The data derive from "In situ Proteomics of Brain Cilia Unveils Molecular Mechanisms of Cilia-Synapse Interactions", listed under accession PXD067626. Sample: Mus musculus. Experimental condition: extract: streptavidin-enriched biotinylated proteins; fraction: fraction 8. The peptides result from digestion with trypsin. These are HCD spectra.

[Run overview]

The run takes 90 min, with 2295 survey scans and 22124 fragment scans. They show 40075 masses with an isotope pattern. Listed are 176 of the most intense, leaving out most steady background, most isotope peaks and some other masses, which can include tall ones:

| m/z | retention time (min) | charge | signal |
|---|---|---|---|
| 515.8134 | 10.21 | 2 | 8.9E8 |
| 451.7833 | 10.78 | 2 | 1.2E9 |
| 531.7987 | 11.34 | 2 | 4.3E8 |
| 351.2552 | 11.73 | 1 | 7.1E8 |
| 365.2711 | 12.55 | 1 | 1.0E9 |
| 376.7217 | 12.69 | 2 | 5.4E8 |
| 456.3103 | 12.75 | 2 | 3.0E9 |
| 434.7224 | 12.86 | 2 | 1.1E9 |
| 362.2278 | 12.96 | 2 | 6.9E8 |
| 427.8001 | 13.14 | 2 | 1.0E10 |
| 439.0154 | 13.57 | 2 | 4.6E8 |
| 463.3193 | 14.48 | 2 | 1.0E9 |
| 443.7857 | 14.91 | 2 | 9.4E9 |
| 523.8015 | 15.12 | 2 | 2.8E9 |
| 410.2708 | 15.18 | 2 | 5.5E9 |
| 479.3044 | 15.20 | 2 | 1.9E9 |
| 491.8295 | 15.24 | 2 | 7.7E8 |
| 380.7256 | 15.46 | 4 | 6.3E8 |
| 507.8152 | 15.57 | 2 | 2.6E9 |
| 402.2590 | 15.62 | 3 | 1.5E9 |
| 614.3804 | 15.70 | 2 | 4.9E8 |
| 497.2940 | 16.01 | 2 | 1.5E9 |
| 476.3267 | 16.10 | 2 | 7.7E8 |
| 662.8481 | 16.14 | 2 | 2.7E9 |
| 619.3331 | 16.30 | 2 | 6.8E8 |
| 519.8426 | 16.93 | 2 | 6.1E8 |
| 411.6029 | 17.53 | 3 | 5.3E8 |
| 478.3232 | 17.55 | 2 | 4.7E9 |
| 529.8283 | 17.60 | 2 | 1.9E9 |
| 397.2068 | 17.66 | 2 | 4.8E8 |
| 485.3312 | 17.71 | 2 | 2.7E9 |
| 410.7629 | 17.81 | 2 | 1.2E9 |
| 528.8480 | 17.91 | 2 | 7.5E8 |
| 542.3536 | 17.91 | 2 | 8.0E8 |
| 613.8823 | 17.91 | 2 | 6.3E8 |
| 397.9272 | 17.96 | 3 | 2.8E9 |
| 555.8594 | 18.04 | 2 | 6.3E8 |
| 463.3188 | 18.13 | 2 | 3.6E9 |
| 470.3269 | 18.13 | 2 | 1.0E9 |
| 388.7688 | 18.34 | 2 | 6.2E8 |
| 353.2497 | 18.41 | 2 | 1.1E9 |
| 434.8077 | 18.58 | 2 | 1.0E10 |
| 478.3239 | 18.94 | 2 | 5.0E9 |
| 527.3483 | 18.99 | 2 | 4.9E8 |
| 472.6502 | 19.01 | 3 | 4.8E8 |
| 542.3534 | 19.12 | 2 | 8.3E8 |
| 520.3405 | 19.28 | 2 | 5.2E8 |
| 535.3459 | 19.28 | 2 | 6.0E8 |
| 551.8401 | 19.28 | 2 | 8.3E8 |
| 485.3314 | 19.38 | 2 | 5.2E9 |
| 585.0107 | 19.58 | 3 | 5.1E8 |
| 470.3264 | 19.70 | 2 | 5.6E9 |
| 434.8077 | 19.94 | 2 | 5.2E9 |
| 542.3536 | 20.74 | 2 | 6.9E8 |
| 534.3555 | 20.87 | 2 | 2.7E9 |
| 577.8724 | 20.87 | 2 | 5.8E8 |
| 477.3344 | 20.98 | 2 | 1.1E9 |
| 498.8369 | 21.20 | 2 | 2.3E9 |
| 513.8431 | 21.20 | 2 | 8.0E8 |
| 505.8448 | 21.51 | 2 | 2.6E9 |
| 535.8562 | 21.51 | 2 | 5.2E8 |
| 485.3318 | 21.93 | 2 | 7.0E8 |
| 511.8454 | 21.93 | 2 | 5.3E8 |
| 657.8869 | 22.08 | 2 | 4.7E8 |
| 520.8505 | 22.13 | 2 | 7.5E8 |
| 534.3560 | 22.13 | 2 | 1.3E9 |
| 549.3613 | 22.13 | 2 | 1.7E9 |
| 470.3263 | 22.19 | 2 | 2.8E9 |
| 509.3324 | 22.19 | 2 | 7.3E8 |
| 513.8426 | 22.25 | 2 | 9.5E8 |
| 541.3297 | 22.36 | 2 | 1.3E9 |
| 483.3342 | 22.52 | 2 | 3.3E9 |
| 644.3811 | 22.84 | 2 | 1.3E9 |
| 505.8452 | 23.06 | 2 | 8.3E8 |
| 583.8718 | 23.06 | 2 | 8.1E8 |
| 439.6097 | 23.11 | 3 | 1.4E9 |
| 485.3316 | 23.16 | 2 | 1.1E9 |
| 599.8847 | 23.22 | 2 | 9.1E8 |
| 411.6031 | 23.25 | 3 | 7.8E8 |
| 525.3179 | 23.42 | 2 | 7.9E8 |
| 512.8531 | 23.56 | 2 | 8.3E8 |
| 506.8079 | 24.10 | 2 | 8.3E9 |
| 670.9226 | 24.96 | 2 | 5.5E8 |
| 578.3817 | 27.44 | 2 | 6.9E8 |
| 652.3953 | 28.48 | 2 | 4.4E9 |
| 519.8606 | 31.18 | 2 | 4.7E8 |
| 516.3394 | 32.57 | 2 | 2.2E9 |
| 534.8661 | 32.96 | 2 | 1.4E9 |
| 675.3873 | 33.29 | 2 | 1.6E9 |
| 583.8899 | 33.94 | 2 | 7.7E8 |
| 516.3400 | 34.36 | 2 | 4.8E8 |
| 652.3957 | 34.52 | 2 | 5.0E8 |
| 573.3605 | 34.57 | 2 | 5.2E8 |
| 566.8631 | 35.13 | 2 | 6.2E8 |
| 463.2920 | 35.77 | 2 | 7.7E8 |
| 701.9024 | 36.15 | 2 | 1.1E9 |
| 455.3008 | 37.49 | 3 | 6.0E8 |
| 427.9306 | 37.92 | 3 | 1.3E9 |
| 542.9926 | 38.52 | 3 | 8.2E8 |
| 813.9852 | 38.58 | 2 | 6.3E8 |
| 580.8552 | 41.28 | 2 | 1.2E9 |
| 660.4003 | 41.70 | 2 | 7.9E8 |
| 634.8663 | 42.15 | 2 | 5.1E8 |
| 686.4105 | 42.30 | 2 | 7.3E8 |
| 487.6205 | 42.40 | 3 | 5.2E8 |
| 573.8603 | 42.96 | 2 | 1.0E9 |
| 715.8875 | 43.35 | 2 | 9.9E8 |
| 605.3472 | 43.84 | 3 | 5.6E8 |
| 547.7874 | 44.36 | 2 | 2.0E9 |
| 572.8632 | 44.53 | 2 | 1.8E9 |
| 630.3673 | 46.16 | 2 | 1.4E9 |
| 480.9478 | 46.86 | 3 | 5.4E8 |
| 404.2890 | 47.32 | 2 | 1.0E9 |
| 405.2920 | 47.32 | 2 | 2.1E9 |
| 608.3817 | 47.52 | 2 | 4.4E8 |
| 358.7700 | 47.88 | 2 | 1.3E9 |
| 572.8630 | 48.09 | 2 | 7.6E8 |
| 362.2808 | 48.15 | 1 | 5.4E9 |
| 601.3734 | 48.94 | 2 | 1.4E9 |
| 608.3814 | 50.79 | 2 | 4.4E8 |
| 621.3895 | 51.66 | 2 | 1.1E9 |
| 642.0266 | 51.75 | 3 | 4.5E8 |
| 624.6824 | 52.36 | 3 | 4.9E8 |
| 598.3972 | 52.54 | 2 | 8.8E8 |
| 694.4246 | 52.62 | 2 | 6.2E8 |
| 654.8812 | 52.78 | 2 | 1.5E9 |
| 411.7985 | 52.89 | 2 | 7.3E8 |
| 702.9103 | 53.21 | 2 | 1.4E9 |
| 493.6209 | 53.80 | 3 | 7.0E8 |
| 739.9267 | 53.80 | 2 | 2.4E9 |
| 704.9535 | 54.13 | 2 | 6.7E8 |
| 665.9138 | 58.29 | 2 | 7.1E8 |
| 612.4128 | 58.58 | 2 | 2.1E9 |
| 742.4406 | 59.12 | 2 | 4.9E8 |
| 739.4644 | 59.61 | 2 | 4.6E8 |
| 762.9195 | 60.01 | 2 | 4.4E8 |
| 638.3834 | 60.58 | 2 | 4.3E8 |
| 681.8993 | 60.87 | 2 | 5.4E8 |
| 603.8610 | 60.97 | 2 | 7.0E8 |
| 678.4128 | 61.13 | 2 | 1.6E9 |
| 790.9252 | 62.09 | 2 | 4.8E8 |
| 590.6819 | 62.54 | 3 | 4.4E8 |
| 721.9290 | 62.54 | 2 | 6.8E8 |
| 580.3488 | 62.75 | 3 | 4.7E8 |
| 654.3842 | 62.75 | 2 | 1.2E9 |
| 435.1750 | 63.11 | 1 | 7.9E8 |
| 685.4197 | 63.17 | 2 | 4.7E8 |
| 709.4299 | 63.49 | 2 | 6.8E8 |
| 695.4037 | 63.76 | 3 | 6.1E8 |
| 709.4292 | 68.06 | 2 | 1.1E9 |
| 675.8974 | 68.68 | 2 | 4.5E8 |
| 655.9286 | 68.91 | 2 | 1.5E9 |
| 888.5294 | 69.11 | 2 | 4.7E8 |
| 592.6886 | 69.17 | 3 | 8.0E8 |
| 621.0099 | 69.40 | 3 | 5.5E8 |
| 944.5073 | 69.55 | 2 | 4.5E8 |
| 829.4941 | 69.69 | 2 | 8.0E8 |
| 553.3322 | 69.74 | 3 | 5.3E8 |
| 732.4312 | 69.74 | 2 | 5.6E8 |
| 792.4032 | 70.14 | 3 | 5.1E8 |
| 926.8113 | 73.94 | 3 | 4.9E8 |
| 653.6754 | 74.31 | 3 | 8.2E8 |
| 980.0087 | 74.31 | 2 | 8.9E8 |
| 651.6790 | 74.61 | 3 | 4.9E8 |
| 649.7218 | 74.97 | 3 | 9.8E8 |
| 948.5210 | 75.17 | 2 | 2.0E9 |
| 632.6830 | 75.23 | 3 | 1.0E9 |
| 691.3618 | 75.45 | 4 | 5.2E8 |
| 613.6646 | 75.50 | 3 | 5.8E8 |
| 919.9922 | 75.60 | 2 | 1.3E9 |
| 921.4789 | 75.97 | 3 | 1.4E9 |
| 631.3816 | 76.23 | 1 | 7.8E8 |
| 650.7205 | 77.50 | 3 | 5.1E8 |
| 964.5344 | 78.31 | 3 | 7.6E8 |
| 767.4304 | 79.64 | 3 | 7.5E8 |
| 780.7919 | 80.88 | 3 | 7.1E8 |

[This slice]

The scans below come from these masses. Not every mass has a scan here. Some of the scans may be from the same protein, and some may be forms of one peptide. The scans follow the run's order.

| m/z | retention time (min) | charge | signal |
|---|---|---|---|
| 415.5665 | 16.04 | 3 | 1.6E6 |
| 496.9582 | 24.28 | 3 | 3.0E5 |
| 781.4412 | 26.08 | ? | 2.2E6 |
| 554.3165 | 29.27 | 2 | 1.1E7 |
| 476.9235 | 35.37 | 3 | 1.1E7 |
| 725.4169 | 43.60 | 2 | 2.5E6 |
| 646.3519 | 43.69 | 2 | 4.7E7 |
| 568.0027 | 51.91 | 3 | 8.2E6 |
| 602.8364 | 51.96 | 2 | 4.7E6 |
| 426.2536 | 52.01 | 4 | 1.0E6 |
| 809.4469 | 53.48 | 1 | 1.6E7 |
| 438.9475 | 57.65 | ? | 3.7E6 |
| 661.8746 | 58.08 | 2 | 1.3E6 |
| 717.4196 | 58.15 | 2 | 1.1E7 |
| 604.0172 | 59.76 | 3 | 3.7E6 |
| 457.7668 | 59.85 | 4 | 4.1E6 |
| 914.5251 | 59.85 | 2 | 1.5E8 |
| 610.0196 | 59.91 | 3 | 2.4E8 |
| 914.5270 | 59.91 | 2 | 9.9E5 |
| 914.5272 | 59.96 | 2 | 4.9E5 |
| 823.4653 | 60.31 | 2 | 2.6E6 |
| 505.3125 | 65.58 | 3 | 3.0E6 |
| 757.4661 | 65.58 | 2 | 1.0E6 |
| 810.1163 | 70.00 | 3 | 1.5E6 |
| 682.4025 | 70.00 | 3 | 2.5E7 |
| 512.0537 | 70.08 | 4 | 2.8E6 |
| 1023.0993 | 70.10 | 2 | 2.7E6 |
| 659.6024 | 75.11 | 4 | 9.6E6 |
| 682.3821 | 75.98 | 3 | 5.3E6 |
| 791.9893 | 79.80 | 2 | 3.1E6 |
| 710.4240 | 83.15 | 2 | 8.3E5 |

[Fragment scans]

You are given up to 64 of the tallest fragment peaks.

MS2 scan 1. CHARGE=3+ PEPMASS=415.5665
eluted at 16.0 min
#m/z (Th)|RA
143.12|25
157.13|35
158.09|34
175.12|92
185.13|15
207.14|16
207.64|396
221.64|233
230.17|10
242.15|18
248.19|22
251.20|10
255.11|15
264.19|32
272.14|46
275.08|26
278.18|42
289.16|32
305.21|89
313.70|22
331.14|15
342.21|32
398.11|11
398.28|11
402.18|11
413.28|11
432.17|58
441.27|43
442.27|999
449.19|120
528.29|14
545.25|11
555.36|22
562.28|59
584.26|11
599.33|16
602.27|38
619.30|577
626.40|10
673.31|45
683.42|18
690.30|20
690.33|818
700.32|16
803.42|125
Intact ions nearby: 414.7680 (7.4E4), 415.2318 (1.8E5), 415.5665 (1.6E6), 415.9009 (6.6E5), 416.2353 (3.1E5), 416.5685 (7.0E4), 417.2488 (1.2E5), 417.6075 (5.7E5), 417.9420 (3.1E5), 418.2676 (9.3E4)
Top candidate: [TMTpro]-HIAGLC[Carbamidomethyl]NR (99%)
Source protein: Sodium/potassium-transporting ATPase subunit alpha-3 (Atp1a3, Q6PIC6)
Fragment assignments: 157.13 [int IA-CO]; 158.09 [y1-NH3]; 175.12 [y1]; 185.13 [int IA]; 221.64 [b1++]; 242.15 [int IAG]; 272.14 [y2-NH3]; 275.08 [int C[Carbamidomethyl]N]; 278.18 [b2++]; 289.16 [y2]; 305.21 [whole tag]; 313.70 [b3++]; 331.14 [int GLC[Carbamidomethyl]]; 342.21 [b4++]; 402.18 [int AGLC[Carbamidomethyl]]; 432.17 [y3-NH3]; 442.27 [b1]; 449.19 [y3]; 545.25 [y4-NH3]; 555.36 [b2]; 562.28 [y4]; 602.27 [y5-NH3]; 619.30 [y5]; 626.40 [b3]; 673.31 [y6-NH3]; 683.42 [b4]; 690.33 [y6]; 803.42 [y7]

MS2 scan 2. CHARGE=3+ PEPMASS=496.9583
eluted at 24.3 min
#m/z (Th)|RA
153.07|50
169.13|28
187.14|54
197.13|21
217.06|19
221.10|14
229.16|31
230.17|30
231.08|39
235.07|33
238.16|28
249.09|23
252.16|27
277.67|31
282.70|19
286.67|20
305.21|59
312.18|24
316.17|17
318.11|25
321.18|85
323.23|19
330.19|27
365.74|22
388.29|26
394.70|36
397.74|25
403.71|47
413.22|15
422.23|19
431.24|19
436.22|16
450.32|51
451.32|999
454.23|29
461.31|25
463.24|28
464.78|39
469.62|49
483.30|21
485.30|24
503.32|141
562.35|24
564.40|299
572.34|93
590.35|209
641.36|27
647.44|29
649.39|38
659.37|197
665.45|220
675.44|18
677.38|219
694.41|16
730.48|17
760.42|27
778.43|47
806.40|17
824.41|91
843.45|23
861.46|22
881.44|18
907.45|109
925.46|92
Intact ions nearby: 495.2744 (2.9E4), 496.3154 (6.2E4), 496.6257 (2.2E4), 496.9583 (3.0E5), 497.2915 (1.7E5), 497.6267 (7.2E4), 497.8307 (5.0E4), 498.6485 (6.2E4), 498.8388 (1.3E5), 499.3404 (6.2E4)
Top candidate: [TMTpro]-PTSSM[Oxidation]TIK[TMTpro] (99%)
Source protein: Tumor susceptibility gene 101 protein (Tsg101, Q61187)
Fragment assignments: 217.06 [int SM[Oxidation]-H2O]; 221.10 [int M[Oxidation]T-CO]; 231.08 [int M[Oxidation]T-H2O]; 235.07 [int SM[Oxidation]]; 249.09 [int M[Oxidation]T]; 282.70 [y2++]; 305.21 [whole tag]; 397.74 [y4-H2O++]; 451.32 [y1]; 485.30 [b2-H2O]; 503.32 [b2]; 562.35 [a3]; 564.40 [y2]; 572.34 [b3-H2O]; 590.35 [b3]; 647.44 [y3-H2O]; 649.39 [a4]; 659.37 [b4-H2O]; 665.45 [y3]; 677.38 [b4]; 760.42 [b5-CH4SO]; 806.40 [b5-H2O]; 824.41 [b5]; 861.46 [b6-CH4SO]; 907.45 [b6-H2O]; 925.46 [b6]

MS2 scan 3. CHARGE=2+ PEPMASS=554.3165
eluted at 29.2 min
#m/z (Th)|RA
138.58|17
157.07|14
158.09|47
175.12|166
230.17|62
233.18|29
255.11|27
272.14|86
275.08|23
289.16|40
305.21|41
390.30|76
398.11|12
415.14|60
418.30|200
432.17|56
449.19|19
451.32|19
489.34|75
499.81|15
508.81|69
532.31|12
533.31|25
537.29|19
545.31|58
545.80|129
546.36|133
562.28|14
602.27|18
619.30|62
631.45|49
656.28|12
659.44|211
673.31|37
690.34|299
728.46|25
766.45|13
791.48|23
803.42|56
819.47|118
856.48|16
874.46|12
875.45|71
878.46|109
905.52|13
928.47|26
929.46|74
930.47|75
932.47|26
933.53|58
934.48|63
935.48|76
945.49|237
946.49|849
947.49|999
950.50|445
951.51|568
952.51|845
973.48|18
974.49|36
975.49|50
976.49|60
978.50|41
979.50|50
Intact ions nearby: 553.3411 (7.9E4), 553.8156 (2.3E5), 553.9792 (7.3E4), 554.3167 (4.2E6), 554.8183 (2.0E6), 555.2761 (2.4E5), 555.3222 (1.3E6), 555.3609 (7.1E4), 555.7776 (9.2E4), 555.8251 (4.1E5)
Compared with scan 1, the neutral mass is about 137.06 Da lighter. Recurring here: scan 1's y1, y2, y3, y4, y5 and y6. Shifted by that mass: that scan's b2 to 418.30 (b1 here), b3 to 489.34 (b2 here), b4 to 546.36 (b3 here).
Top candidate: [TMTpro]-IAGLC[Carbamidomethyl]NR (99%)
Source protein: Sodium/potassium-transporting ATPase subunit alpha-3 (Atp1a3, Q6PIC6) (or a close relative)
Fragment assignments: 158.09 [y1-NH3]; 175.12 [y1]; 272.14 [y2-NH3]; 289.16 [y2]; 305.21 [whole tag]; 390.30 [a1]; 418.30 [b1]; 432.17 [y3-NH3]; 449.19 [y3]; 489.34 [b2]; 545.31 [precursor-H2O++]; 545.80 [precursor-NH3++]; 546.36 [b3]; 562.28 [y4]; 602.27 [y5-NH3]; 619.30 [y5]; 631.45 [a4]; 659.44 [b4]; 673.31 [y6-NH3]; 690.34 [y6]; 791.48 [a5]; 819.47 [b5]

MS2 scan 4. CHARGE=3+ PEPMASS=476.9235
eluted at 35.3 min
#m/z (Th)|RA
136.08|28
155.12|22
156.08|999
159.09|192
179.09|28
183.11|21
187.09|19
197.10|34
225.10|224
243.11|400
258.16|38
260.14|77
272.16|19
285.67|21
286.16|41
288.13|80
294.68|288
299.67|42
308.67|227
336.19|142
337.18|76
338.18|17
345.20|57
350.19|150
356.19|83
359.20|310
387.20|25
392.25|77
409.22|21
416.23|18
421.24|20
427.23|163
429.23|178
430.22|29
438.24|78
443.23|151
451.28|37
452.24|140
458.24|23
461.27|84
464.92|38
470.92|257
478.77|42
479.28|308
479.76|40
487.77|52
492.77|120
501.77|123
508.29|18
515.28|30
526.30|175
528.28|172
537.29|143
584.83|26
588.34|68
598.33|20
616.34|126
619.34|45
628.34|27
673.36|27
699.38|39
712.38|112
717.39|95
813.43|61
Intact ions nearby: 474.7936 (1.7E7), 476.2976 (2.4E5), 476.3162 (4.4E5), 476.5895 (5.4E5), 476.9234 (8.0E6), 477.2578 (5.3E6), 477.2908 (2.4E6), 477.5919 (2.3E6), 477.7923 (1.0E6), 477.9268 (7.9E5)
Top candidate: [TMTpro]-SSHTWVALSH (99%)
Source protein: Sodium/potassium-transporting ATPase subunit alpha-3 (Atp1a3, Q6PIC6)
Fragment assignments: 156.08 [y1]; 159.09 [imm W]; 225.10 [y2-H2O]; 243.11 [y2]; 258.16 [int WV-CO]; 260.14 [int TW-CO]; 272.16 [int ALS]; 286.16 [int WV]; 288.13 [int TW]; 299.67 [b3-H2O++]; 308.67 [b3++]; 338.18 [y3-H2O]; 350.19 [b4-H2O++]; 356.19 [y3]; 359.20 [b4++]; 387.20 [int TWV]; 392.25 [b1]; 409.22 [y4-H2O]; 427.23 [y4]; 443.23 [b5-H2O++]; 451.28 [a2]; 452.24 [b5++]; 458.24 [int TWVA]; 461.27 [b2-H2O]; 470.92 [precursor-H2O+++]; 479.28 [b2]; 492.77 [b6-H2O++]; 501.77 [b6++]; 508.29 [y5-H2O]; 526.30 [y5]; 528.28 [b7-H2O++]; 537.29 [b7++]; 584.83 [b8-H2O++]; 588.34 [a3]; 598.33 [b3-H2O]; 616.34 [b3]; 628.34 [b9-H2O++]; 699.38 [b4-H2O]; 712.38 [y6]; 717.39 [b4]; 813.43 [y7]

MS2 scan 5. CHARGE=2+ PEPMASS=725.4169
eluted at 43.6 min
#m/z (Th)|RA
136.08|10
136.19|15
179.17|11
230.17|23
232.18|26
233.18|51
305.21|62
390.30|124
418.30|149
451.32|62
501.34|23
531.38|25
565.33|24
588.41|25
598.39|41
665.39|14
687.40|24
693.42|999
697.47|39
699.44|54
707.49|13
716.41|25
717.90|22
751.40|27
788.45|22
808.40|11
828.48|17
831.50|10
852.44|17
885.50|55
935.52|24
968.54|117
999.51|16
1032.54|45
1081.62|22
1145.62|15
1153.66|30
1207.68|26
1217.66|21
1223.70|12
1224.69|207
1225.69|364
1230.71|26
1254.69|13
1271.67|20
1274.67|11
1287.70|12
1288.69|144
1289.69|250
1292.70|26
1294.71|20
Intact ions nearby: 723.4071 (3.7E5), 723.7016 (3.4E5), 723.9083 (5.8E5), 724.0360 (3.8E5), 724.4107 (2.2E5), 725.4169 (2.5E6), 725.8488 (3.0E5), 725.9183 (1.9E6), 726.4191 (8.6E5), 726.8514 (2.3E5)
Top candidate: [TMTpro]-IM[Oxidation]GETFK[TMTpro] (99%)
Source protein: HECT domain E3 ubiquitin protein ligase 4 (Hectd4, E9Q2E4)
Fragment assignments: 305.21 [whole tag]; 390.30 [a1]; 418.30 [b1]; 451.32 [y1]; 501.34 [b2-CH4SO]; 565.33 [b2]; 598.39 [y2]; 687.40 [b4-CH4SO]; 693.42 [precursor-CH4SO++]; 699.44 [y3]; 716.41 [precursor-H2O++]; 751.40 [b4]; 788.45 [b5-CH4SO]; 828.48 [y4]; 852.44 [b5]; 885.50 [y5]; 935.52 [b6-CH4SO]; 968.54 [y6-CH4SO]; 999.51 [b6]; 1032.54 [y6]

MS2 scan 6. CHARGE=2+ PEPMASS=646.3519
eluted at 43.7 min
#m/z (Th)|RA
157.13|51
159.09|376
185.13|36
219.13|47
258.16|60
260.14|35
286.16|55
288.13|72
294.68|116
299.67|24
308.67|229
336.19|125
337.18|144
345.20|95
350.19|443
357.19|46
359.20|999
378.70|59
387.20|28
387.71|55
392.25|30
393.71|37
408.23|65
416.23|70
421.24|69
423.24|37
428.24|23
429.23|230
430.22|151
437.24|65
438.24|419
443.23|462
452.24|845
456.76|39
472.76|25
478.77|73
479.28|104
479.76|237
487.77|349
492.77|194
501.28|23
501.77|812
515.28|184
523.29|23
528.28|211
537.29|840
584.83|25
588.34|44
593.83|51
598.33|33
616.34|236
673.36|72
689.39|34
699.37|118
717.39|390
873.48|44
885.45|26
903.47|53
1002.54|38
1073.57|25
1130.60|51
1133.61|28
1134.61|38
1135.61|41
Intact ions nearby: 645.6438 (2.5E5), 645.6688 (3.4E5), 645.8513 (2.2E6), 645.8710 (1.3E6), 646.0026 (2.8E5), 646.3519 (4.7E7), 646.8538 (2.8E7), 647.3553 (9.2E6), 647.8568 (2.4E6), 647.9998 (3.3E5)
Relative to scan 4, this peptide measures about 137.06 Da lighter. Shared peaks include that scan's b1, b2, b3, b4, b4++, b5++, b6++ and b7++. Shifted by that mass: scan 4's y3 to 219.13 (y2 here).
Top candidate: [TMTpro]-SSHTWVALS (99%)
Source protein: Sodium/potassium-transporting ATPase subunit alpha-3 (Atp1a3, Q6PIC6)
Fragment assignments: 157.13 [int AL-CO]; 159.09 [imm W]; 185.13 [int AL]; 219.13 [y2]; 258.16 [int WV-CO]; 260.14 [int TW-CO]; 286.16 [int WV]; 288.13 [int TW]; 350.19 [b4-H2O++]; 357.19 [int WVA]; 359.20 [b4++]; 387.20 [int TWV]; 392.25 [b1]; 443.23 [b5-H2O++]; 452.24 [b5++]; 479.28 [b2]; 492.77 [b6-H2O++]; 501.77 [b6++]; 528.28 [b7-H2O++]; 537.29 [b7++]; 584.83 [b8-H2O++]; 588.34 [a3]; 593.83 [b8++]; 598.33 [b3-H2O]; 616.34 [b3]; 689.39 [a4]; 699.37 [b4-H2O]; 717.39 [b4]; 885.45 [b5-H2O]; 903.47 [b5]; 1002.54 [b6]; 1073.57 [b7]

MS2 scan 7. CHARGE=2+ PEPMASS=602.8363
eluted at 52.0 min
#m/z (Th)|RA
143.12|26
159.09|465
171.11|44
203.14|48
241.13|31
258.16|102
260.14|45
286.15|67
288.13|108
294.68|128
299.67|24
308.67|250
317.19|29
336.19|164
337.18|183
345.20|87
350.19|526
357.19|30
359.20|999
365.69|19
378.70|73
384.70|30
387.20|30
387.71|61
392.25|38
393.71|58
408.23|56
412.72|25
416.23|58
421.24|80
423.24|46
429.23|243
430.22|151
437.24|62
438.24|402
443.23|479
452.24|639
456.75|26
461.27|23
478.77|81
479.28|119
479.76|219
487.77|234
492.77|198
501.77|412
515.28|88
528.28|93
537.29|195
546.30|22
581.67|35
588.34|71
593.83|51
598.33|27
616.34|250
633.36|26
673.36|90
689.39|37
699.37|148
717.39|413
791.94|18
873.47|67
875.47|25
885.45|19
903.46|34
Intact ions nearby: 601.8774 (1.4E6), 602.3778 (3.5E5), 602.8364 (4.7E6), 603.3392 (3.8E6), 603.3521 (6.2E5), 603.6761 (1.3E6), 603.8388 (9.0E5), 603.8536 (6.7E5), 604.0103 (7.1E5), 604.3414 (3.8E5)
Relative to scan 6, this peptide measures about 87.03 Da lighter. Shared peaks include scan 6's b2, b3, b4, b4++, b5, b5++, b6++ and b7++.
Top candidate: [TMTpro]-SSHTWVAL (99%)
Source protein: Sodium/potassium-transporting ATPase subunit alpha-3 (Atp1a3, Q6PIC6)
Fragment assignments: 143.12 [int VA-CO]; 159.09 [imm W]; 171.11 [int VA]; 203.14 [y2]; 258.16 [int WV-CO]; 260.14 [int TW-CO]; 286.15 [int WV]; 288.13 [int TW]; 350.19 [b4-H2O++]; 357.19 [int WVA]; 359.20 [b4++]; 387.20 [int TWV]; 392.25 [b1]; 443.23 [b5-H2O++]; 452.24 [b5++]; 461.27 [b2-H2O]; 479.28 [b2]; 492.77 [b6-H2O++]; 501.77 [b6++]; 528.28 [b7-H2O++]; 537.29 [b7++]; 588.34 [a3]; 593.83 [precursor-H2O++]; 598.33 [b3-H2O]; 616.34 [b3]; 689.39 [a4]; 699.37 [b4-H2O]; 717.39 [b4]; 875.47 [a5]; 885.45 [b5-H2O]; 903.46 [b5]

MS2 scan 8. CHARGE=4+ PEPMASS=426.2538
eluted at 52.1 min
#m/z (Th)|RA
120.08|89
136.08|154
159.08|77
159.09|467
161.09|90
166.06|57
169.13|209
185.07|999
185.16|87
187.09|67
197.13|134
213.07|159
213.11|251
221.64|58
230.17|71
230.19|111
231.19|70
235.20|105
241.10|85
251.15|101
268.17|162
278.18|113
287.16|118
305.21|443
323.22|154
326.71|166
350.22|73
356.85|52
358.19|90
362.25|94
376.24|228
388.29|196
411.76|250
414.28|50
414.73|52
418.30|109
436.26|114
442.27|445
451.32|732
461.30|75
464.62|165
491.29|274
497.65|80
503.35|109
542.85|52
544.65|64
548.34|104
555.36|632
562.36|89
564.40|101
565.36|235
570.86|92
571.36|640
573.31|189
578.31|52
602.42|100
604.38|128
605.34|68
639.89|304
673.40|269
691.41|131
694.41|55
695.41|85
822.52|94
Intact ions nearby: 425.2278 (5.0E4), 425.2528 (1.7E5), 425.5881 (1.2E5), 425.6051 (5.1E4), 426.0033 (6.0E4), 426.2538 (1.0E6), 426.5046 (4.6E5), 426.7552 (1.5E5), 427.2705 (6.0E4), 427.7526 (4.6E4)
Top candidate: [TMTpro]-HIPVAWENK[TMTpro] (99%)
Source protein: HECT domain E3 ubiquitin protein ligase 4 (Hectd4, E9Q2E4)
Fragment assignments: 159.09 [imm W]; 221.64 [b1++]; 268.17 [int PVA]; 278.18 [b2++]; 305.21 [whole tag]; 326.71 [b3++]; 376.24 [b4++]; 411.76 [b5++]; 414.28 [a1]; 442.27 [b1]; 451.32 [y1]; 548.34 [y2-NH3]; 555.36 [b2]; 565.36 [y2]; 694.41 [y3]; 822.52 [b5]

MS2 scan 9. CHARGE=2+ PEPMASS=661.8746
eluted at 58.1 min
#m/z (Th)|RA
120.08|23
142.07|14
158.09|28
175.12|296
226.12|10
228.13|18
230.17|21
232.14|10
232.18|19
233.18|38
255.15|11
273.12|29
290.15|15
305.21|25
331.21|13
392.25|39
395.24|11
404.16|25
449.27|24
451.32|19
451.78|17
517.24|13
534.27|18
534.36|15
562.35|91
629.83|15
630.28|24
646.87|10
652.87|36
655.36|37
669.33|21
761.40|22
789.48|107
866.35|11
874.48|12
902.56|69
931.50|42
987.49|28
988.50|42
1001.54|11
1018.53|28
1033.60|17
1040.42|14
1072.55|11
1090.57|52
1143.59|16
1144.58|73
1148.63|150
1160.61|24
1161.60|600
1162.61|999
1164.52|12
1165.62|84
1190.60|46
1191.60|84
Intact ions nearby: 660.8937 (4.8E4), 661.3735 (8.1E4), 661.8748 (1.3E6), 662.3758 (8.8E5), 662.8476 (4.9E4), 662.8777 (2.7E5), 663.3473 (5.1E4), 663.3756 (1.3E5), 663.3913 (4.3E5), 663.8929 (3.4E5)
Top candidate: [TMTpro]-SGLVQLMDR (99%)
Source protein: HECT domain E3 ubiquitin protein ligase 4 (Hectd4, E9Q2E4)
Fragment assignments: 158.09 [y1-NH3]; 175.12 [y1]; 273.12 [y2-NH3]; 290.15 [y2]; 305.21 [whole tag]; 392.25 [b1]; 404.16 [y3-NH3]; 449.27 [b2]; 517.24 [y4-NH3]; 534.27 [y4]; 534.36 [a3]; 562.35 [b3]; 652.87 [precursor-H2O++]; 761.40 [y6]; 789.48 [b5]; 874.48 [y7]; 902.56 [b6]; 931.50 [y8]; 1033.60 [b7]; 1148.63 [b8]

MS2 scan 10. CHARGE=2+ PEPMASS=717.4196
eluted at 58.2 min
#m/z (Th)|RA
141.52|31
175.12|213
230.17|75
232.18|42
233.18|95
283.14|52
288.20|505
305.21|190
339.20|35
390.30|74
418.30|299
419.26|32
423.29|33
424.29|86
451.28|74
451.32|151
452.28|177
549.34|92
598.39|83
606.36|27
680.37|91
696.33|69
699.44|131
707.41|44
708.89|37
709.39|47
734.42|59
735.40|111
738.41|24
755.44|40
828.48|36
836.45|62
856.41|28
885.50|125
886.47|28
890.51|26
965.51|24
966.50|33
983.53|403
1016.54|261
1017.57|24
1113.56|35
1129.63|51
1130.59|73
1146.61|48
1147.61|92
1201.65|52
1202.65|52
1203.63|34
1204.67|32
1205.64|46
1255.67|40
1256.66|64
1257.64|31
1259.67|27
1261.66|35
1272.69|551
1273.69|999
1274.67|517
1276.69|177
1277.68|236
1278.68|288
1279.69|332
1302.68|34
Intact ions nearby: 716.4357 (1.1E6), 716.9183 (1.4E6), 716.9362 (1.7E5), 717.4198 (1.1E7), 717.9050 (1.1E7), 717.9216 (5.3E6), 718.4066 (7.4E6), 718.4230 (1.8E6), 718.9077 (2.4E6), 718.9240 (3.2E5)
Relative to scan 5, the neutral mass is about 15.99 Da lighter. Shared peaks include scan 5's b1, y1, y2, y3, y4 and y5. Shifted by that mass: that scan's b2 to 549.34, b4 to 735.40, b5 to 836.45, b6 to 983.53, y6 to 1016.54.
Top candidate: [TMTpro]-IMGETFK[TMTpro] (99%)
Source protein: HECT domain E3 ubiquitin protein ligase 4 (Hectd4, E9Q2E4)
Fragment assignments: 305.21 [whole tag]; 390.30 [a1]; 418.30 [b1]; 451.32 [y1]; 549.34 [b2]; 598.39 [y2]; 606.36 [b3]; 699.44 [y3]; 707.41 [a4]; 735.40 [b4]; 828.48 [y4]; 836.45 [b5]; 885.50 [y5]; 965.51 [b6-H2O]; 983.53 [b6]; 1016.54 [y6]

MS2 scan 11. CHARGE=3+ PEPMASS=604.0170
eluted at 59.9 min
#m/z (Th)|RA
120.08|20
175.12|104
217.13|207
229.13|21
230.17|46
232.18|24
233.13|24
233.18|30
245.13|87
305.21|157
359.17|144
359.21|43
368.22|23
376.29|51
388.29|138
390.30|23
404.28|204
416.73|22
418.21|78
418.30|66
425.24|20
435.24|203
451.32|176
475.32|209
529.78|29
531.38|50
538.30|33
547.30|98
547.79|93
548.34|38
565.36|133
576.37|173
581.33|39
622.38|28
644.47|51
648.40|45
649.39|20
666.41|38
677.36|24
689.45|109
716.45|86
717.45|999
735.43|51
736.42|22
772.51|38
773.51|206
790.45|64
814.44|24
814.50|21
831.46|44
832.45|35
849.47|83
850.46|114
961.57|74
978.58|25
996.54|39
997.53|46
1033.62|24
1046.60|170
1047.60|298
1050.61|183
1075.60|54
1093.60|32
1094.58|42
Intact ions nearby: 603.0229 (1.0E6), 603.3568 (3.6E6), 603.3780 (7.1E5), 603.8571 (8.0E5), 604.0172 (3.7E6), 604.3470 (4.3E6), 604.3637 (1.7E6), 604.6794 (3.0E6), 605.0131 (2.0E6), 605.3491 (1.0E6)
Top candidate: [TMTpro]-VAEIPFNS[Dehydrated]TNK[TMTpro] (75%); alternatively [TMTpro]-VAEIPFNST[Dehydrated]NK[TMTpro] (15%)
Positional isomers that this scan does not fully resolve.
Source protein: Sodium/potassium-transporting ATPase subunit alpha-3 (Atp1a3, Q6PIC6) (or a close relative)
Fragment assignments for the first candidate: 120.08 [imm F]; 217.13 [int PF-CO]; 245.13 [int PF]; 305.21 [whole tag]; 359.17 [int PFN]; 359.21 [y4-H2O++]; 368.22 [y4++]; 376.29 [a1]; 404.28 [b1]; 416.73 [y5-NH3++]; 425.24 [y5++]; 451.32 [y1]; 475.32 [b2]; 538.30 [y7-H2O++]; 547.30 [y7++]; 548.34 [y2-NH3]; 565.36 [y2]; 576.37 [a3]; 648.40 [y3-H2O]; 649.39 [y3-NH3]; 666.41 [y3]; 689.45 [a4]; 717.45 [b4]; 735.43 [y4]; 814.50 [b5]; 831.46 [y5-H2O]; 832.45 [y5-NH3]; 849.47 [y5]; 961.57 [b6]; 996.54 [y6]; 1075.60 [b7]; 1093.60 [y7]

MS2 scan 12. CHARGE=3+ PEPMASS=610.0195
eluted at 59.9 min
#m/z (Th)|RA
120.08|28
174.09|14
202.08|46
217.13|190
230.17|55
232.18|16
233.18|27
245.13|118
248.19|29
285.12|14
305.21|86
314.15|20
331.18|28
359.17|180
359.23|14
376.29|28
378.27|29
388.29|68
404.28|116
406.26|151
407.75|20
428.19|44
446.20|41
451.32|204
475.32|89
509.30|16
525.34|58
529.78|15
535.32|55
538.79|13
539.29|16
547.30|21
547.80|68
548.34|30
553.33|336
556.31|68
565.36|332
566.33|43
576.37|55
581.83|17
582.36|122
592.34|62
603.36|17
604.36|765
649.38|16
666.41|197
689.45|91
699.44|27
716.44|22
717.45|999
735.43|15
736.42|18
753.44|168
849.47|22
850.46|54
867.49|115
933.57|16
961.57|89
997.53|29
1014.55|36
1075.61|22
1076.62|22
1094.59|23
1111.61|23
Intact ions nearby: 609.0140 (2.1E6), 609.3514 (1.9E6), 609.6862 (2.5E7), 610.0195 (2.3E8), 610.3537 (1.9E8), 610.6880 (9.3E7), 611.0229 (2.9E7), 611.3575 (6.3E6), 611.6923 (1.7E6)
Top candidate: [TMTpro]-VAEIPFNSTNK[TMTpro] (99%)
Source protein: Sodium/potassium-transporting ATPase subunit alpha-3 (Atp1a3, Q6PIC6) (or a close relative)
Fragment assignments: 120.08 [imm F]; 174.09 [int NS-CO]; 202.08 [int NS]; 217.13 [int PF-CO]; 245.13 [int PF]; 305.21 [whole tag]; 359.17 [int PFN]; 376.29 [a1]; 404.28 [b1]; 446.20 [int PFNS]; 451.32 [y1]; 475.32 [b2]; 547.30 [y7-H2O++]; 547.80 [y7-NH3++]; 548.34 [y2-NH3]; 556.31 [y7++]; 565.36 [y2]; 576.37 [a3]; 604.36 [b3]; 649.38 [y3-NH3]; 666.41 [y3]; 689.45 [a4]; 699.44 [b4-H2O]; 717.45 [b4]; 735.43 [y4-H2O]; 736.42 [y4-NH3]; 753.44 [y4]; 849.47 [y5-H2O]; 850.46 [y5-NH3]; 867.49 [y5]; 933.57 [a6]; 961.57 [b6]; 997.53 [y6-NH3]; 1014.55 [y6]; 1075.61 [b7]; 1076.62 [b7 13C]; 1094.59 [y7-NH3]; 1111.61 [y7]

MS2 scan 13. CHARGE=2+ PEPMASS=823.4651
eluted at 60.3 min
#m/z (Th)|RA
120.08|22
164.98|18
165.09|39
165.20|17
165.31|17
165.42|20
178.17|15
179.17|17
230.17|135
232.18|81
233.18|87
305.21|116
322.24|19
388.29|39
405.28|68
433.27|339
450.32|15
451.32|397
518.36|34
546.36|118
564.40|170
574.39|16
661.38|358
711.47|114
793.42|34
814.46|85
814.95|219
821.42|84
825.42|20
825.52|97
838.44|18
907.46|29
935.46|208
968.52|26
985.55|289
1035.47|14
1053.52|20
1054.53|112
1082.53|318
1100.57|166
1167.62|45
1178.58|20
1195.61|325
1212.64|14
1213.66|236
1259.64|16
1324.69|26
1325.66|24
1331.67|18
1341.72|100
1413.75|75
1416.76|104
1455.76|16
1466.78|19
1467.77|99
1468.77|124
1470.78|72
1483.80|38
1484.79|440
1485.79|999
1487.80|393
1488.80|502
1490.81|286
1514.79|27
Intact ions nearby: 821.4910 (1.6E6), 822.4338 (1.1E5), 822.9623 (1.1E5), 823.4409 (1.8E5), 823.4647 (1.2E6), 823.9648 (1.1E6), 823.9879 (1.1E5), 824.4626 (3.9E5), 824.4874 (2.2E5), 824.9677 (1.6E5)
Top candidate: [TMTpro]-QLDC[Carbamidomethyl]NFLK[TMTpro] (99%)
Source protein: 26S proteasome regulatory subunit 10B (Psmc6, P62334)
Fragment assignments: 120.08 [imm F]; 305.21 [whole tag]; 405.28 [a1]; 433.27 [b1]; 451.32 [y1]; 518.36 [a2]; 546.36 [b2]; 564.40 [y2]; 661.38 [b3]; 711.47 [y3]; 793.42 [a4]; 814.46 [precursor-H2O++]; 814.95 [precursor-NH3++]; 821.42 [b4]; 825.52 [y4]; 907.46 [a5]; 935.46 [b5]; 968.52 [y5-NH3]; 985.55 [y5]; 1054.53 [a6]; 1082.53 [b6]; 1100.57 [y6]; 1167.62 [a7]; 1178.58 [b7-NH3]; 1195.61 [b7]; 1213.66 [y7]

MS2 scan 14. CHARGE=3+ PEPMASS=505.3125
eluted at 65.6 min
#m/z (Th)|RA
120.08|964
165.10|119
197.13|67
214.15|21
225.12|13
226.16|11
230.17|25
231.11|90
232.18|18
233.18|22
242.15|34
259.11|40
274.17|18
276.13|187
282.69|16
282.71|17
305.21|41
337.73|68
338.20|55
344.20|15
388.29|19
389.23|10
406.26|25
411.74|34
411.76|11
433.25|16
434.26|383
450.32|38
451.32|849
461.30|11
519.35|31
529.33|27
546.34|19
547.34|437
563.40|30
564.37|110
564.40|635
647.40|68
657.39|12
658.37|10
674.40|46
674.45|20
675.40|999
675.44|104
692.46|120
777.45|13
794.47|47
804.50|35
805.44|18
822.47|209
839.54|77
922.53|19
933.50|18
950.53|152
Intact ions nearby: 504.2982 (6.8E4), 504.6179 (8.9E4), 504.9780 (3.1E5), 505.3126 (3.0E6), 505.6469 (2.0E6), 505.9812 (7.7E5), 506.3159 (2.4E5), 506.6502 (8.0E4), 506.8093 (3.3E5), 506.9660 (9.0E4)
Top candidate: [TMTpro]-ELGAFQLK[TMTpro] (75%)
Fragment assignments: 120.08 [imm F]; 214.15 [int QL-CO]; 226.16 [y1++]; 242.15 [int QL]; 276.13 [int FQ]; 282.71 [y2++]; 305.21 [whole tag]; 406.26 [a1]; 411.76 [y4-NH3++]; 434.26 [b1]; 451.32 [y1]; 519.35 [a2]; 529.33 [b2-H2O]; 547.34 [b2]; 564.40 [y2]; 647.40 [a4]; 657.39 [b4-H2O]; 674.45 [y3-H2O]; 675.40 [b4]; 675.44 [y3-NH3]; 692.46 [y3]; 794.47 [a5]; 822.47 [b5]; 839.54 [y4]; 922.53 [a6]; 933.50 [b6-NH3]; 950.53 [b6]

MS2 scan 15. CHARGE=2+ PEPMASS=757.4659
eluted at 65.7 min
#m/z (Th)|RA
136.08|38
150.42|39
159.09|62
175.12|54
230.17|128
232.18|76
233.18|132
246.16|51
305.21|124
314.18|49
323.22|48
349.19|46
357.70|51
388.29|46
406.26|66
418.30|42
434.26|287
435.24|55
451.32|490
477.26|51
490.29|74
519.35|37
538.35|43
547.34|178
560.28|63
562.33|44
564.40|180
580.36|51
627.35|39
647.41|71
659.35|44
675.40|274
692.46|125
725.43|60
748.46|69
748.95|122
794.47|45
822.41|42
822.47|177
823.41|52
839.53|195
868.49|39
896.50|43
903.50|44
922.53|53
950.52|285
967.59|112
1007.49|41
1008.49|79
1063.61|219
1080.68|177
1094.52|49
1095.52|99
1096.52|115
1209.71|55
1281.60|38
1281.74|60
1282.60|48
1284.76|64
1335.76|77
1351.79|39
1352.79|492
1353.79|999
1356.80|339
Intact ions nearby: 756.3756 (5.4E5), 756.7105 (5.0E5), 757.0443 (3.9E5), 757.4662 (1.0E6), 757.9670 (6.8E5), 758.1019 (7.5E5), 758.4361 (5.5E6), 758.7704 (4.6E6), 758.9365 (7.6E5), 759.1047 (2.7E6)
Top candidate: [TMTpro]-ELGAFLQK[TMTpro] (55%); alternatively [TMTpro]-ELGAFQLK[TMTpro] (35%)
These differ by one swap of neighbours.
Source protein: Proline-rich protein 12 (Prr12, E9PYL2), if the peptide is right
Fragment assignments for the first candidate: 305.21 [whole tag]; 406.26 [a1]; 434.26 [b1]; 451.32 [y1]; 519.35 [a2]; 547.34 [b2]; 647.41 [a4]; 675.40 [b4]; 692.46 [y3]; 748.46 [precursor-H2O++]; 748.95 [precursor-NH3++]; 794.47 [a5]; 822.47 [b5]; 839.53 [y4]; 967.59 [y6]; 1063.61 [b7]; 1080.68 [y7]

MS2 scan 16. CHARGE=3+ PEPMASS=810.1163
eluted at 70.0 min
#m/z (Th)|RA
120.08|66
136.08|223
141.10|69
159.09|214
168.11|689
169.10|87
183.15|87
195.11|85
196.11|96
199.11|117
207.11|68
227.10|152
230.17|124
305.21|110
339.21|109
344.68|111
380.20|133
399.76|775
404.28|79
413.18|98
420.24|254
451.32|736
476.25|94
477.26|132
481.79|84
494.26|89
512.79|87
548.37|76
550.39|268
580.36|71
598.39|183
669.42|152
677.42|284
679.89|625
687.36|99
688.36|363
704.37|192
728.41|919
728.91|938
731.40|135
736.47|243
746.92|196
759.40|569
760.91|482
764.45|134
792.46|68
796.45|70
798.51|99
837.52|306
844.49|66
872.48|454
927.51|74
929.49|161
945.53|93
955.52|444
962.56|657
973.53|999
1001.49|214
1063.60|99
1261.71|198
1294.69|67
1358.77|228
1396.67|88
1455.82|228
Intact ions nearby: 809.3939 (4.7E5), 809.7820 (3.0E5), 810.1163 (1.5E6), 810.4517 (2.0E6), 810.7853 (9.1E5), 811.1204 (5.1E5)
Top candidate: [TMTpro]-DGPNALTPPPTTPEWVK[TMTpro] (99%)
Source protein: Sodium/potassium-transporting ATPase subunit alpha-3 (Atp1a3, Q6PIC6) (or a close relative)
Fragment assignments: 159.09 [imm W]; 195.11 [int PP]; 199.11 [int TP]; 227.10 [int PE]; 305.21 [whole tag]; 413.18 [int PEW]; 420.24 [b1]; 451.32 [y1]; 477.26 [b2]; 481.79 [y5++]; 494.26 [int PPPTT]; 550.39 [y2]; 679.89 [y9++]; 688.36 [b4]; 728.41 [y10++]; 728.91 [y10++ 13C]; 731.40 [a5]; 736.47 [y3]; 759.40 [b5]; 844.49 [a6]; 872.48 [b6]; 945.53 [y5-NH3]; 955.52 [b7-H2O]; 962.56 [y5]; 973.53 [b7]; 1063.60 [y6]; 1261.71 [y8]; 1358.77 [y9]; 1455.82 [y10]

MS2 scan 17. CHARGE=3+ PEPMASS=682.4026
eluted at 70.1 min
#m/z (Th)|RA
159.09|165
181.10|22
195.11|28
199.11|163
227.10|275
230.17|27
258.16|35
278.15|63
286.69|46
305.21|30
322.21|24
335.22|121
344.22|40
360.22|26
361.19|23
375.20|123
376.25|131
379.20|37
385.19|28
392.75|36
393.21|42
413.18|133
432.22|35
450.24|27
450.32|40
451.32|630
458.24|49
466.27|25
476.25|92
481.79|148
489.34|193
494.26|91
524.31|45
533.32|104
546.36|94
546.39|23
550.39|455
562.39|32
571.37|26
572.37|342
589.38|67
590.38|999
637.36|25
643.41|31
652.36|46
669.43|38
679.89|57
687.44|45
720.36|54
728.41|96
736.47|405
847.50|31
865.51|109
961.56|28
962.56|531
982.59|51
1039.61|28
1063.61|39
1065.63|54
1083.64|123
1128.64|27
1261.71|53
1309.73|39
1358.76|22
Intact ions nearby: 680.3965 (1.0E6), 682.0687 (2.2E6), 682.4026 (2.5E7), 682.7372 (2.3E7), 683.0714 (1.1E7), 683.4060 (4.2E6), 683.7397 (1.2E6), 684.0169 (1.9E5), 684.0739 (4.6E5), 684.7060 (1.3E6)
Against scan 16, the neutral mass is about 383.14 Da lighter. The peaks in common include scan 16's y3, y5, y5++, y6, y8, y9, y9++ and y10++. Moved by the same mass: scan 16's b5 to 376.25 (b1 here), b6 to 489.34 (b2 here), b7 to 590.38 (b3 here).
Top candidate: [TMTpro]-ALTPPPTTPEWVK[TMTpro] (99%)
Source protein: Sodium/potassium-transporting ATPase subunit alpha-3 (Atp1a3, Q6PIC6) (or a close relative)
Fragment assignments: 159.09 [imm W]; 181.10 [int TP-H2O]; 195.11 [int PP]; 199.11 [int TP]; 227.10 [int PE]; 305.21 [whole tag]; 360.22 [y3-NH3++]; 376.25 [b1]; 393.21 [int TPPP]; 413.18 [int PEW]; 451.32 [y1]; 481.79 [y5++]; 489.34 [b2]; 494.26 [int PPPTT]; 550.39 [y2]; 562.39 [a3]; 572.37 [b3-H2O]; 590.38 [b3]; 669.43 [b4-H2O]; 679.89 [y9++]; 687.44 [b4]; 728.41 [y10++]; 736.47 [y3]; 847.50 [y4-H2O]; 865.51 [y4]; 962.56 [y5]; 982.59 [b7]; 1063.61 [y6]; 1065.63 [b8-H2O]; 1083.64 [b8]; 1261.71 [y8]; 1309.73 [b10]; 1358.76 [y9]

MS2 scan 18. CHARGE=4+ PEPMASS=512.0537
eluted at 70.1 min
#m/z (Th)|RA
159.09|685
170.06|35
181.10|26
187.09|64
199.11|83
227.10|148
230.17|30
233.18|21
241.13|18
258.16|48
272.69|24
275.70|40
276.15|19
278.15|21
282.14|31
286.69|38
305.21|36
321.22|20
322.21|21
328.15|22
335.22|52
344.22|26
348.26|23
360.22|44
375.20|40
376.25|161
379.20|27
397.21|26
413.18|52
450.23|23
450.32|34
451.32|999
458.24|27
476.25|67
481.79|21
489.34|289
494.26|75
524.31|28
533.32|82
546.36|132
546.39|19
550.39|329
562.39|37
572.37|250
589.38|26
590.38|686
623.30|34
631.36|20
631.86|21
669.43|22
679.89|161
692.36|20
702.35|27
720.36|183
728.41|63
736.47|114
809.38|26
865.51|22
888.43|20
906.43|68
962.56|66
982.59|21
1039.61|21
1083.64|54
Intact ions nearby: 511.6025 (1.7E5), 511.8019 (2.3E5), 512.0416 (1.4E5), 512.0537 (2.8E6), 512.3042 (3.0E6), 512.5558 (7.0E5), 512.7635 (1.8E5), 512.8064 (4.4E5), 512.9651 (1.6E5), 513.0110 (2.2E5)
The same neutral mass as scan 17, in a different charge state and at about the same time. The peaks in common include that scan's y1, y2, y3, y4, y5, y5++, y9++ and y10++.
Top candidate: [TMTpro]-ALTPPPTTPEWVK[TMTpro] (99%)
Source protein: Sodium/potassium-transporting ATPase subunit alpha-3 (Atp1a3, Q6PIC6) (or a close relative)
Fragment assignments: 159.09 [imm W]; 181.10 [int TP-H2O]; 199.11 [int TP]; 227.10 [int PE]; 275.70 [y2++]; 305.21 [whole tag]; 328.15 [int TPE]; 348.26 [a1]; 360.22 [y3-NH3++]; 376.25 [b1]; 397.21 [int PPTT]; 413.18 [int PEW]; 451.32 [y1]; 481.79 [y5++]; 489.34 [b2]; 494.26 [int PPPTT]; 550.39 [y2]; 562.39 [a3]; 572.37 [b3-H2O]; 590.38 [b3]; 623.30 [int PPTTPE]; 631.36 [y8++]; 631.86 [y8++ 13C]; 669.43 [b4-H2O]; 679.89 [y9++]; 728.41 [y10++]; 736.47 [y3]; 865.51 [y4]; 962.56 [y5]; 982.59 [b7]; 1083.64 [b8]

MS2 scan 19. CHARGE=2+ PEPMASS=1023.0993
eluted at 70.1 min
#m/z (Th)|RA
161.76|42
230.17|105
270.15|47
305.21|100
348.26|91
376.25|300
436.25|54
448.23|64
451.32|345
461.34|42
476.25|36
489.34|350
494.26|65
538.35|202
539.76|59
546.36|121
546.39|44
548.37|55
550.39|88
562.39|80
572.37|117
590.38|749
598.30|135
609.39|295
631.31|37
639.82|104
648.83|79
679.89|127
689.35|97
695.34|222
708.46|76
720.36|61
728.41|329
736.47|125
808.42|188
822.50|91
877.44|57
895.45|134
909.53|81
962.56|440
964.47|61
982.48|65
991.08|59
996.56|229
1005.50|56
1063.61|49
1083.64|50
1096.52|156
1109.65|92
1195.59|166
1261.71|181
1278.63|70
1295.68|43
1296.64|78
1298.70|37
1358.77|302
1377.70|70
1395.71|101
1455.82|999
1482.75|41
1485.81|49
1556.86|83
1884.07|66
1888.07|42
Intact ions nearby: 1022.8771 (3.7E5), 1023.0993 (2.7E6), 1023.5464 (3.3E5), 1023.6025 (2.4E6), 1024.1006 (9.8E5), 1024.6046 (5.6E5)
The same neutral mass as scan 18, at another charge and at about the same time. Shared peaks include that scan's b3, b8, y1, y2, y3, y5, y9++ and y10++.
Top candidate: [TMTpro]-ALTPPPTTPEWVK[TMTpro] (99%)
Source protein: Sodium/potassium-transporting ATPase subunit alpha-3 (Atp1a3, Q6PIC6) (or a close relative)
Fragment assignments: 305.21 [whole tag]; 348.26 [a1]; 376.25 [b1]; 451.32 [y1]; 461.34 [a2]; 489.34 [b2]; 494.26 [int PPPTT]; 550.39 [y2]; 562.39 [a3]; 572.37 [b3-H2O]; 590.38 [b3]; 679.89 [y9++]; 728.41 [y10++]; 736.47 [y3]; 962.56 [y5]; 1063.61 [y6]; 1083.64 [b8]; 1261.71 [y8]; 1358.77 [y9]; 1455.82 [y10]; 1556.86 [y11]

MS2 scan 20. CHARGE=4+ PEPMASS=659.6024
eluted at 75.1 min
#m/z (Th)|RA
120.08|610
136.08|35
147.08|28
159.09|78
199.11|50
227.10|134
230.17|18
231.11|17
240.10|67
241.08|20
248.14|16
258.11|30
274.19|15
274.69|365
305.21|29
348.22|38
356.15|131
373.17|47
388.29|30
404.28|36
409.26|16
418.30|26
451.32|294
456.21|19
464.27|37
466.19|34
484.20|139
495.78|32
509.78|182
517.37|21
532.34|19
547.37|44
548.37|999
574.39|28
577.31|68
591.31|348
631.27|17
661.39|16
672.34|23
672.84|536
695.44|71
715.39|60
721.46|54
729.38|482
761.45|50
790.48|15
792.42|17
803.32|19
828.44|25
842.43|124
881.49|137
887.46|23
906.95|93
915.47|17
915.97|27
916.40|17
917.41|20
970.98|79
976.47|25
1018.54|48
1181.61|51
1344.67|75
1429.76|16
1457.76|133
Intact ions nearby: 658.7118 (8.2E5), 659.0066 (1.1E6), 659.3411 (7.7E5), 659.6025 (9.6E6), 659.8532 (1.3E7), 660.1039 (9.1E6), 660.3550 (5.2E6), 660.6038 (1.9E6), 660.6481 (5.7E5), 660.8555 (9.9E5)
Top candidate: [TMTpro]-VLGFC[Carbamidomethyl]HYYLPEEQFPK[TMTpro] (99%)
Source protein: Sodium/potassium-transporting ATPase subunit alpha-3 (Atp1a3, Q6PIC6)
Fragment assignments: 120.08 [imm F]; 136.08 [imm Y]; 199.11 [int PE-CO]; 227.10 [int PE]; 240.10 [int EQ-H2O]; 258.11 [int EQ]; 274.69 [y2++]; 305.21 [whole tag]; 348.22 [y3++]; 356.15 [int PEE]; 404.28 [b1]; 451.32 [y1]; 484.20 [int PEEQ]; 509.78 [b6++]; 517.37 [b2]; 548.37 [y2]; 574.39 [b3]; 591.31 [b7++]; 631.27 [int PEEQF]; 672.84 [b8++]; 695.44 [y3]; 721.46 [b4]; 729.38 [b9++]; 842.43 [b11++]; 881.49 [b5]; 906.95 [b12++]; 970.98 [b13++]; 1018.54 [b6]; 1181.61 [b7]; 1344.67 [b8]; 1429.76 [a9]; 1457.76 [b9]

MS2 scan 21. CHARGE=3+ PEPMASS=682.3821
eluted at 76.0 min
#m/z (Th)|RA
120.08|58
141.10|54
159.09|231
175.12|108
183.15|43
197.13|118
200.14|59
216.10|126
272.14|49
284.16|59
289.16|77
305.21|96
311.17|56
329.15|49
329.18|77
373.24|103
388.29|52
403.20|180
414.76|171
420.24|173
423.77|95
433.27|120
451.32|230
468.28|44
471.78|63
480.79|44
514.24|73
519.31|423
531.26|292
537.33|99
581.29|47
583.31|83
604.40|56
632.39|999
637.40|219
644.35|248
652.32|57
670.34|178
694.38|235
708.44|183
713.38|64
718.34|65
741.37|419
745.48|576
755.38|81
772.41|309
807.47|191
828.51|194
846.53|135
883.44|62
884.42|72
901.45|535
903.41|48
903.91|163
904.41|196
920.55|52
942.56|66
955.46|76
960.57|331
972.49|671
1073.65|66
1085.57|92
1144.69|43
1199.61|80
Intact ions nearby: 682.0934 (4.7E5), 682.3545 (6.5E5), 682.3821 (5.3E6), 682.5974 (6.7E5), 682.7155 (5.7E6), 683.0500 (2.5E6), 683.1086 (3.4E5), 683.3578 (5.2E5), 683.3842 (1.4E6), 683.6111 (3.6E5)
Top candidate: [TMTpro]-DVILTNLAEQLQNNR (99%)
Source protein: HECT domain E3 ubiquitin protein ligase 4 (Hectd4, E9Q2E4)
Fragment assignments: 175.12 [y1]; 216.10 [int TN]; 272.14 [y2-NH3]; 289.16 [y2]; 305.21 [whole tag]; 311.17 [int LTN-H2O]; 329.15 [int AEQ]; 329.18 [int LTN]; 403.20 [y3]; 420.24 [b1]; 514.24 [y4-NH3]; 519.31 [b2]; 531.26 [y4]; 604.40 [a3]; 632.39 [b3]; 644.35 [y5]; 745.48 [b4]; 755.38 [y6-NH3]; 772.41 [y6]; 828.51 [b5-H2O]; 846.53 [b5]; 883.44 [y7-H2O]; 884.42 [y7-NH3]; 901.45 [y7]; 942.56 [b6-H2O]; 955.46 [y8-NH3]; 960.57 [b6]; 972.49 [y8]; 1073.65 [b7]; 1085.57 [y9]; 1144.69 [b8]; 1199.61 [y10]

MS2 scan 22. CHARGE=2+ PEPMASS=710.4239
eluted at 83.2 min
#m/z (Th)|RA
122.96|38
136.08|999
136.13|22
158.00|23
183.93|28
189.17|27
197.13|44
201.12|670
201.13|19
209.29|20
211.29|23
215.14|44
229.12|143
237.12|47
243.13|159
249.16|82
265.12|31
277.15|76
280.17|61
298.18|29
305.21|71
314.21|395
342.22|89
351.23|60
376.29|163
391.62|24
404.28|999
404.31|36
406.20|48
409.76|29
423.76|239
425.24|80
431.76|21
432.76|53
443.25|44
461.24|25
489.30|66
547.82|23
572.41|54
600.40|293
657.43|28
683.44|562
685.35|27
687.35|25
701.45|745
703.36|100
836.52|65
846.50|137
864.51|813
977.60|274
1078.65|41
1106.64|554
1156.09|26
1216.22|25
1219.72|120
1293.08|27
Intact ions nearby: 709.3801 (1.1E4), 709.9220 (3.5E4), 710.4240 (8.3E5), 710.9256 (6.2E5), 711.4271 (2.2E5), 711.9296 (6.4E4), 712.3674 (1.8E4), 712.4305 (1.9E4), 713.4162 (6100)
Top candidate: [TMTpro]-VPVTYLELLS[Dehydrated] (90%)
Source protein: Endophilin-B2 (Sh3glb2, Q8R3V5)
Fragment assignments: 136.08 [imm Y]; 197.13 [int PV]; 201.12 [y2]; 215.14 [int LE-CO]; 237.12 [int TY-CO]; 243.13 [int LE]; 249.16 [int YL-CO]; 265.12 [int TY]; 277.15 [int YL]; 280.17 [int PVT-H2O]; 298.18 [int PVT]; 305.21 [whole tag]; 314.21 [y3]; 376.29 [a1]; 404.28 [b1]; 406.20 [int YLE]; 425.24 [y4-H2O]; 443.25 [y4]; 461.24 [int PVTY]; 572.41 [a3]; 600.40 [b3]; 683.44 [b4-H2O]; 701.45 [b4]; 703.36 [int PVTYLE]; 836.52 [a5]; 846.50 [b5-H2O]; 864.51 [b5]; 977.60 [b6]; 1078.65 [a7]; 1106.64 [b7]; 1219.72 [b8]

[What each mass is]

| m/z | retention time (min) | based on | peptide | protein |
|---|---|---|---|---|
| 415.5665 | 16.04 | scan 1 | [TMTpro]-HIAGLC[Carbamidomethyl]NR | Atp1a3 |
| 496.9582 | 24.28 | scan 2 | [TMTpro]-PTSSM[Oxidation]TIK[TMTpro] | Tsg101 |
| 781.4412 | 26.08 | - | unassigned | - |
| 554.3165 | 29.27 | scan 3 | [TMTpro]-IAGLC[Carbamidomethyl]NR | Atp1a3 (or a close relative) |
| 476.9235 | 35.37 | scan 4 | [TMTpro]-SSHTWVALSH | Atp1a3 |
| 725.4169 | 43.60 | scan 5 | [TMTpro]-IM[Oxidation]GETFK[TMTpro] | Hectd4 |
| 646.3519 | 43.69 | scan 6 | [TMTpro]-SSHTWVALS | Atp1a3 |
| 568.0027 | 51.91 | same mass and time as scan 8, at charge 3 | [TMTpro]-HIPVAWENK[TMTpro] | Hectd4 |
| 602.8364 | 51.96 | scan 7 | [TMTpro]-SSHTWVAL | Atp1a3 |
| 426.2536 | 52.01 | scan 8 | [TMTpro]-HIPVAWENK[TMTpro] | Hectd4 |
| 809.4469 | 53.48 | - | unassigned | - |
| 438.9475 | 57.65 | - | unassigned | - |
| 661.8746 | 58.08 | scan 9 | [TMTpro]-SGLVQLMDR | Hectd4 |
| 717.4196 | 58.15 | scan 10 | [TMTpro]-IMGETFK[TMTpro] | Hectd4 |
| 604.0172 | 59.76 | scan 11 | [TMTpro]-VAEIPFNS[Dehydrated]TNK[TMTpro] (site uncertain) | Atp1a3 (or a close relative) |
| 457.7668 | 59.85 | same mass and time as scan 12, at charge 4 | [TMTpro]-VAEIPFNSTNK[TMTpro] | Atp1a3 (or a close relative) |
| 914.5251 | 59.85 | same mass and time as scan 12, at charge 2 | [TMTpro]-VAEIPFNSTNK[TMTpro] | Atp1a3 (or a close relative) |
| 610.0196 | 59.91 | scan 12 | [TMTpro]-VAEIPFNSTNK[TMTpro] | Atp1a3 (or a close relative) |
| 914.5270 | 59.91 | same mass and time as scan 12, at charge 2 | [TMTpro]-VAEIPFNSTNK[TMTpro] | Atp1a3 (or a close relative) |
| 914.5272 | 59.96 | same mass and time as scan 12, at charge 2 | [TMTpro]-VAEIPFNSTNK[TMTpro] | Atp1a3 (or a close relative) |
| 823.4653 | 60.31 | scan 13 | [TMTpro]-QLDC[Carbamidomethyl]NFLK[TMTpro] | Psmc6 |
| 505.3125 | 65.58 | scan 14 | [TMTpro]-ELGAFQLK[TMTpro] (uncertain) | - |
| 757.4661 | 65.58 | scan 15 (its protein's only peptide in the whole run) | [TMTpro]-ELGAFLQK[TMTpro] (uncertain) | Prr12, if the peptide is right (rests on one peptide) |
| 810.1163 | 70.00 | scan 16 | [TMTpro]-DGPNALTPPPTTPEWVK[TMTpro] | Atp1a3 (or a close relative) |
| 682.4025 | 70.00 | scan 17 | [TMTpro]-ALTPPPTTPEWVK[TMTpro] | Atp1a3 (or a close relative) |
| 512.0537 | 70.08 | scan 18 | [TMTpro]-ALTPPPTTPEWVK[TMTpro] | Atp1a3 (or a close relative) |
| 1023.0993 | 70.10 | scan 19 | [TMTpro]-ALTPPPTTPEWVK[TMTpro] | Atp1a3 (or a close relative) |
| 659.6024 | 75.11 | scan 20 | [TMTpro]-VLGFC[Carbamidomethyl]HYYLPEEQFPK[TMTpro] | Atp1a3 |
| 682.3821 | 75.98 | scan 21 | [TMTpro]-DVILTNLAEQLQNNR | Hectd4 |
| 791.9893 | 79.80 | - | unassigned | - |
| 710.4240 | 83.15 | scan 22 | [TMTpro]-VPVTYLELLS[Dehydrated] | Sh3glb2 |

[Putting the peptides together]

- Scans 1, 3, 4, 6, 7, 11, 12, 16, 17, 18, 19 and 20: 9 peptides of Sodium/potassium-transporting ATPase subunit alpha-3 (Atp1a3, Q6PIC6). These scans cover residues 65-81, 404-420, 467-477 and 542-557 of its 1013 residues. 4 of the peptides could also come from a close relative.
- Scans 5, 8, 9, 10 and 21: 4 peptides of HECT domain E3 ubiquitin protein ligase 4 (Hectd4, E9Q2E4). These scans cover residues 812-826, 1366-1372, 1712-1720 and 4230-4238 of its 4418 residues.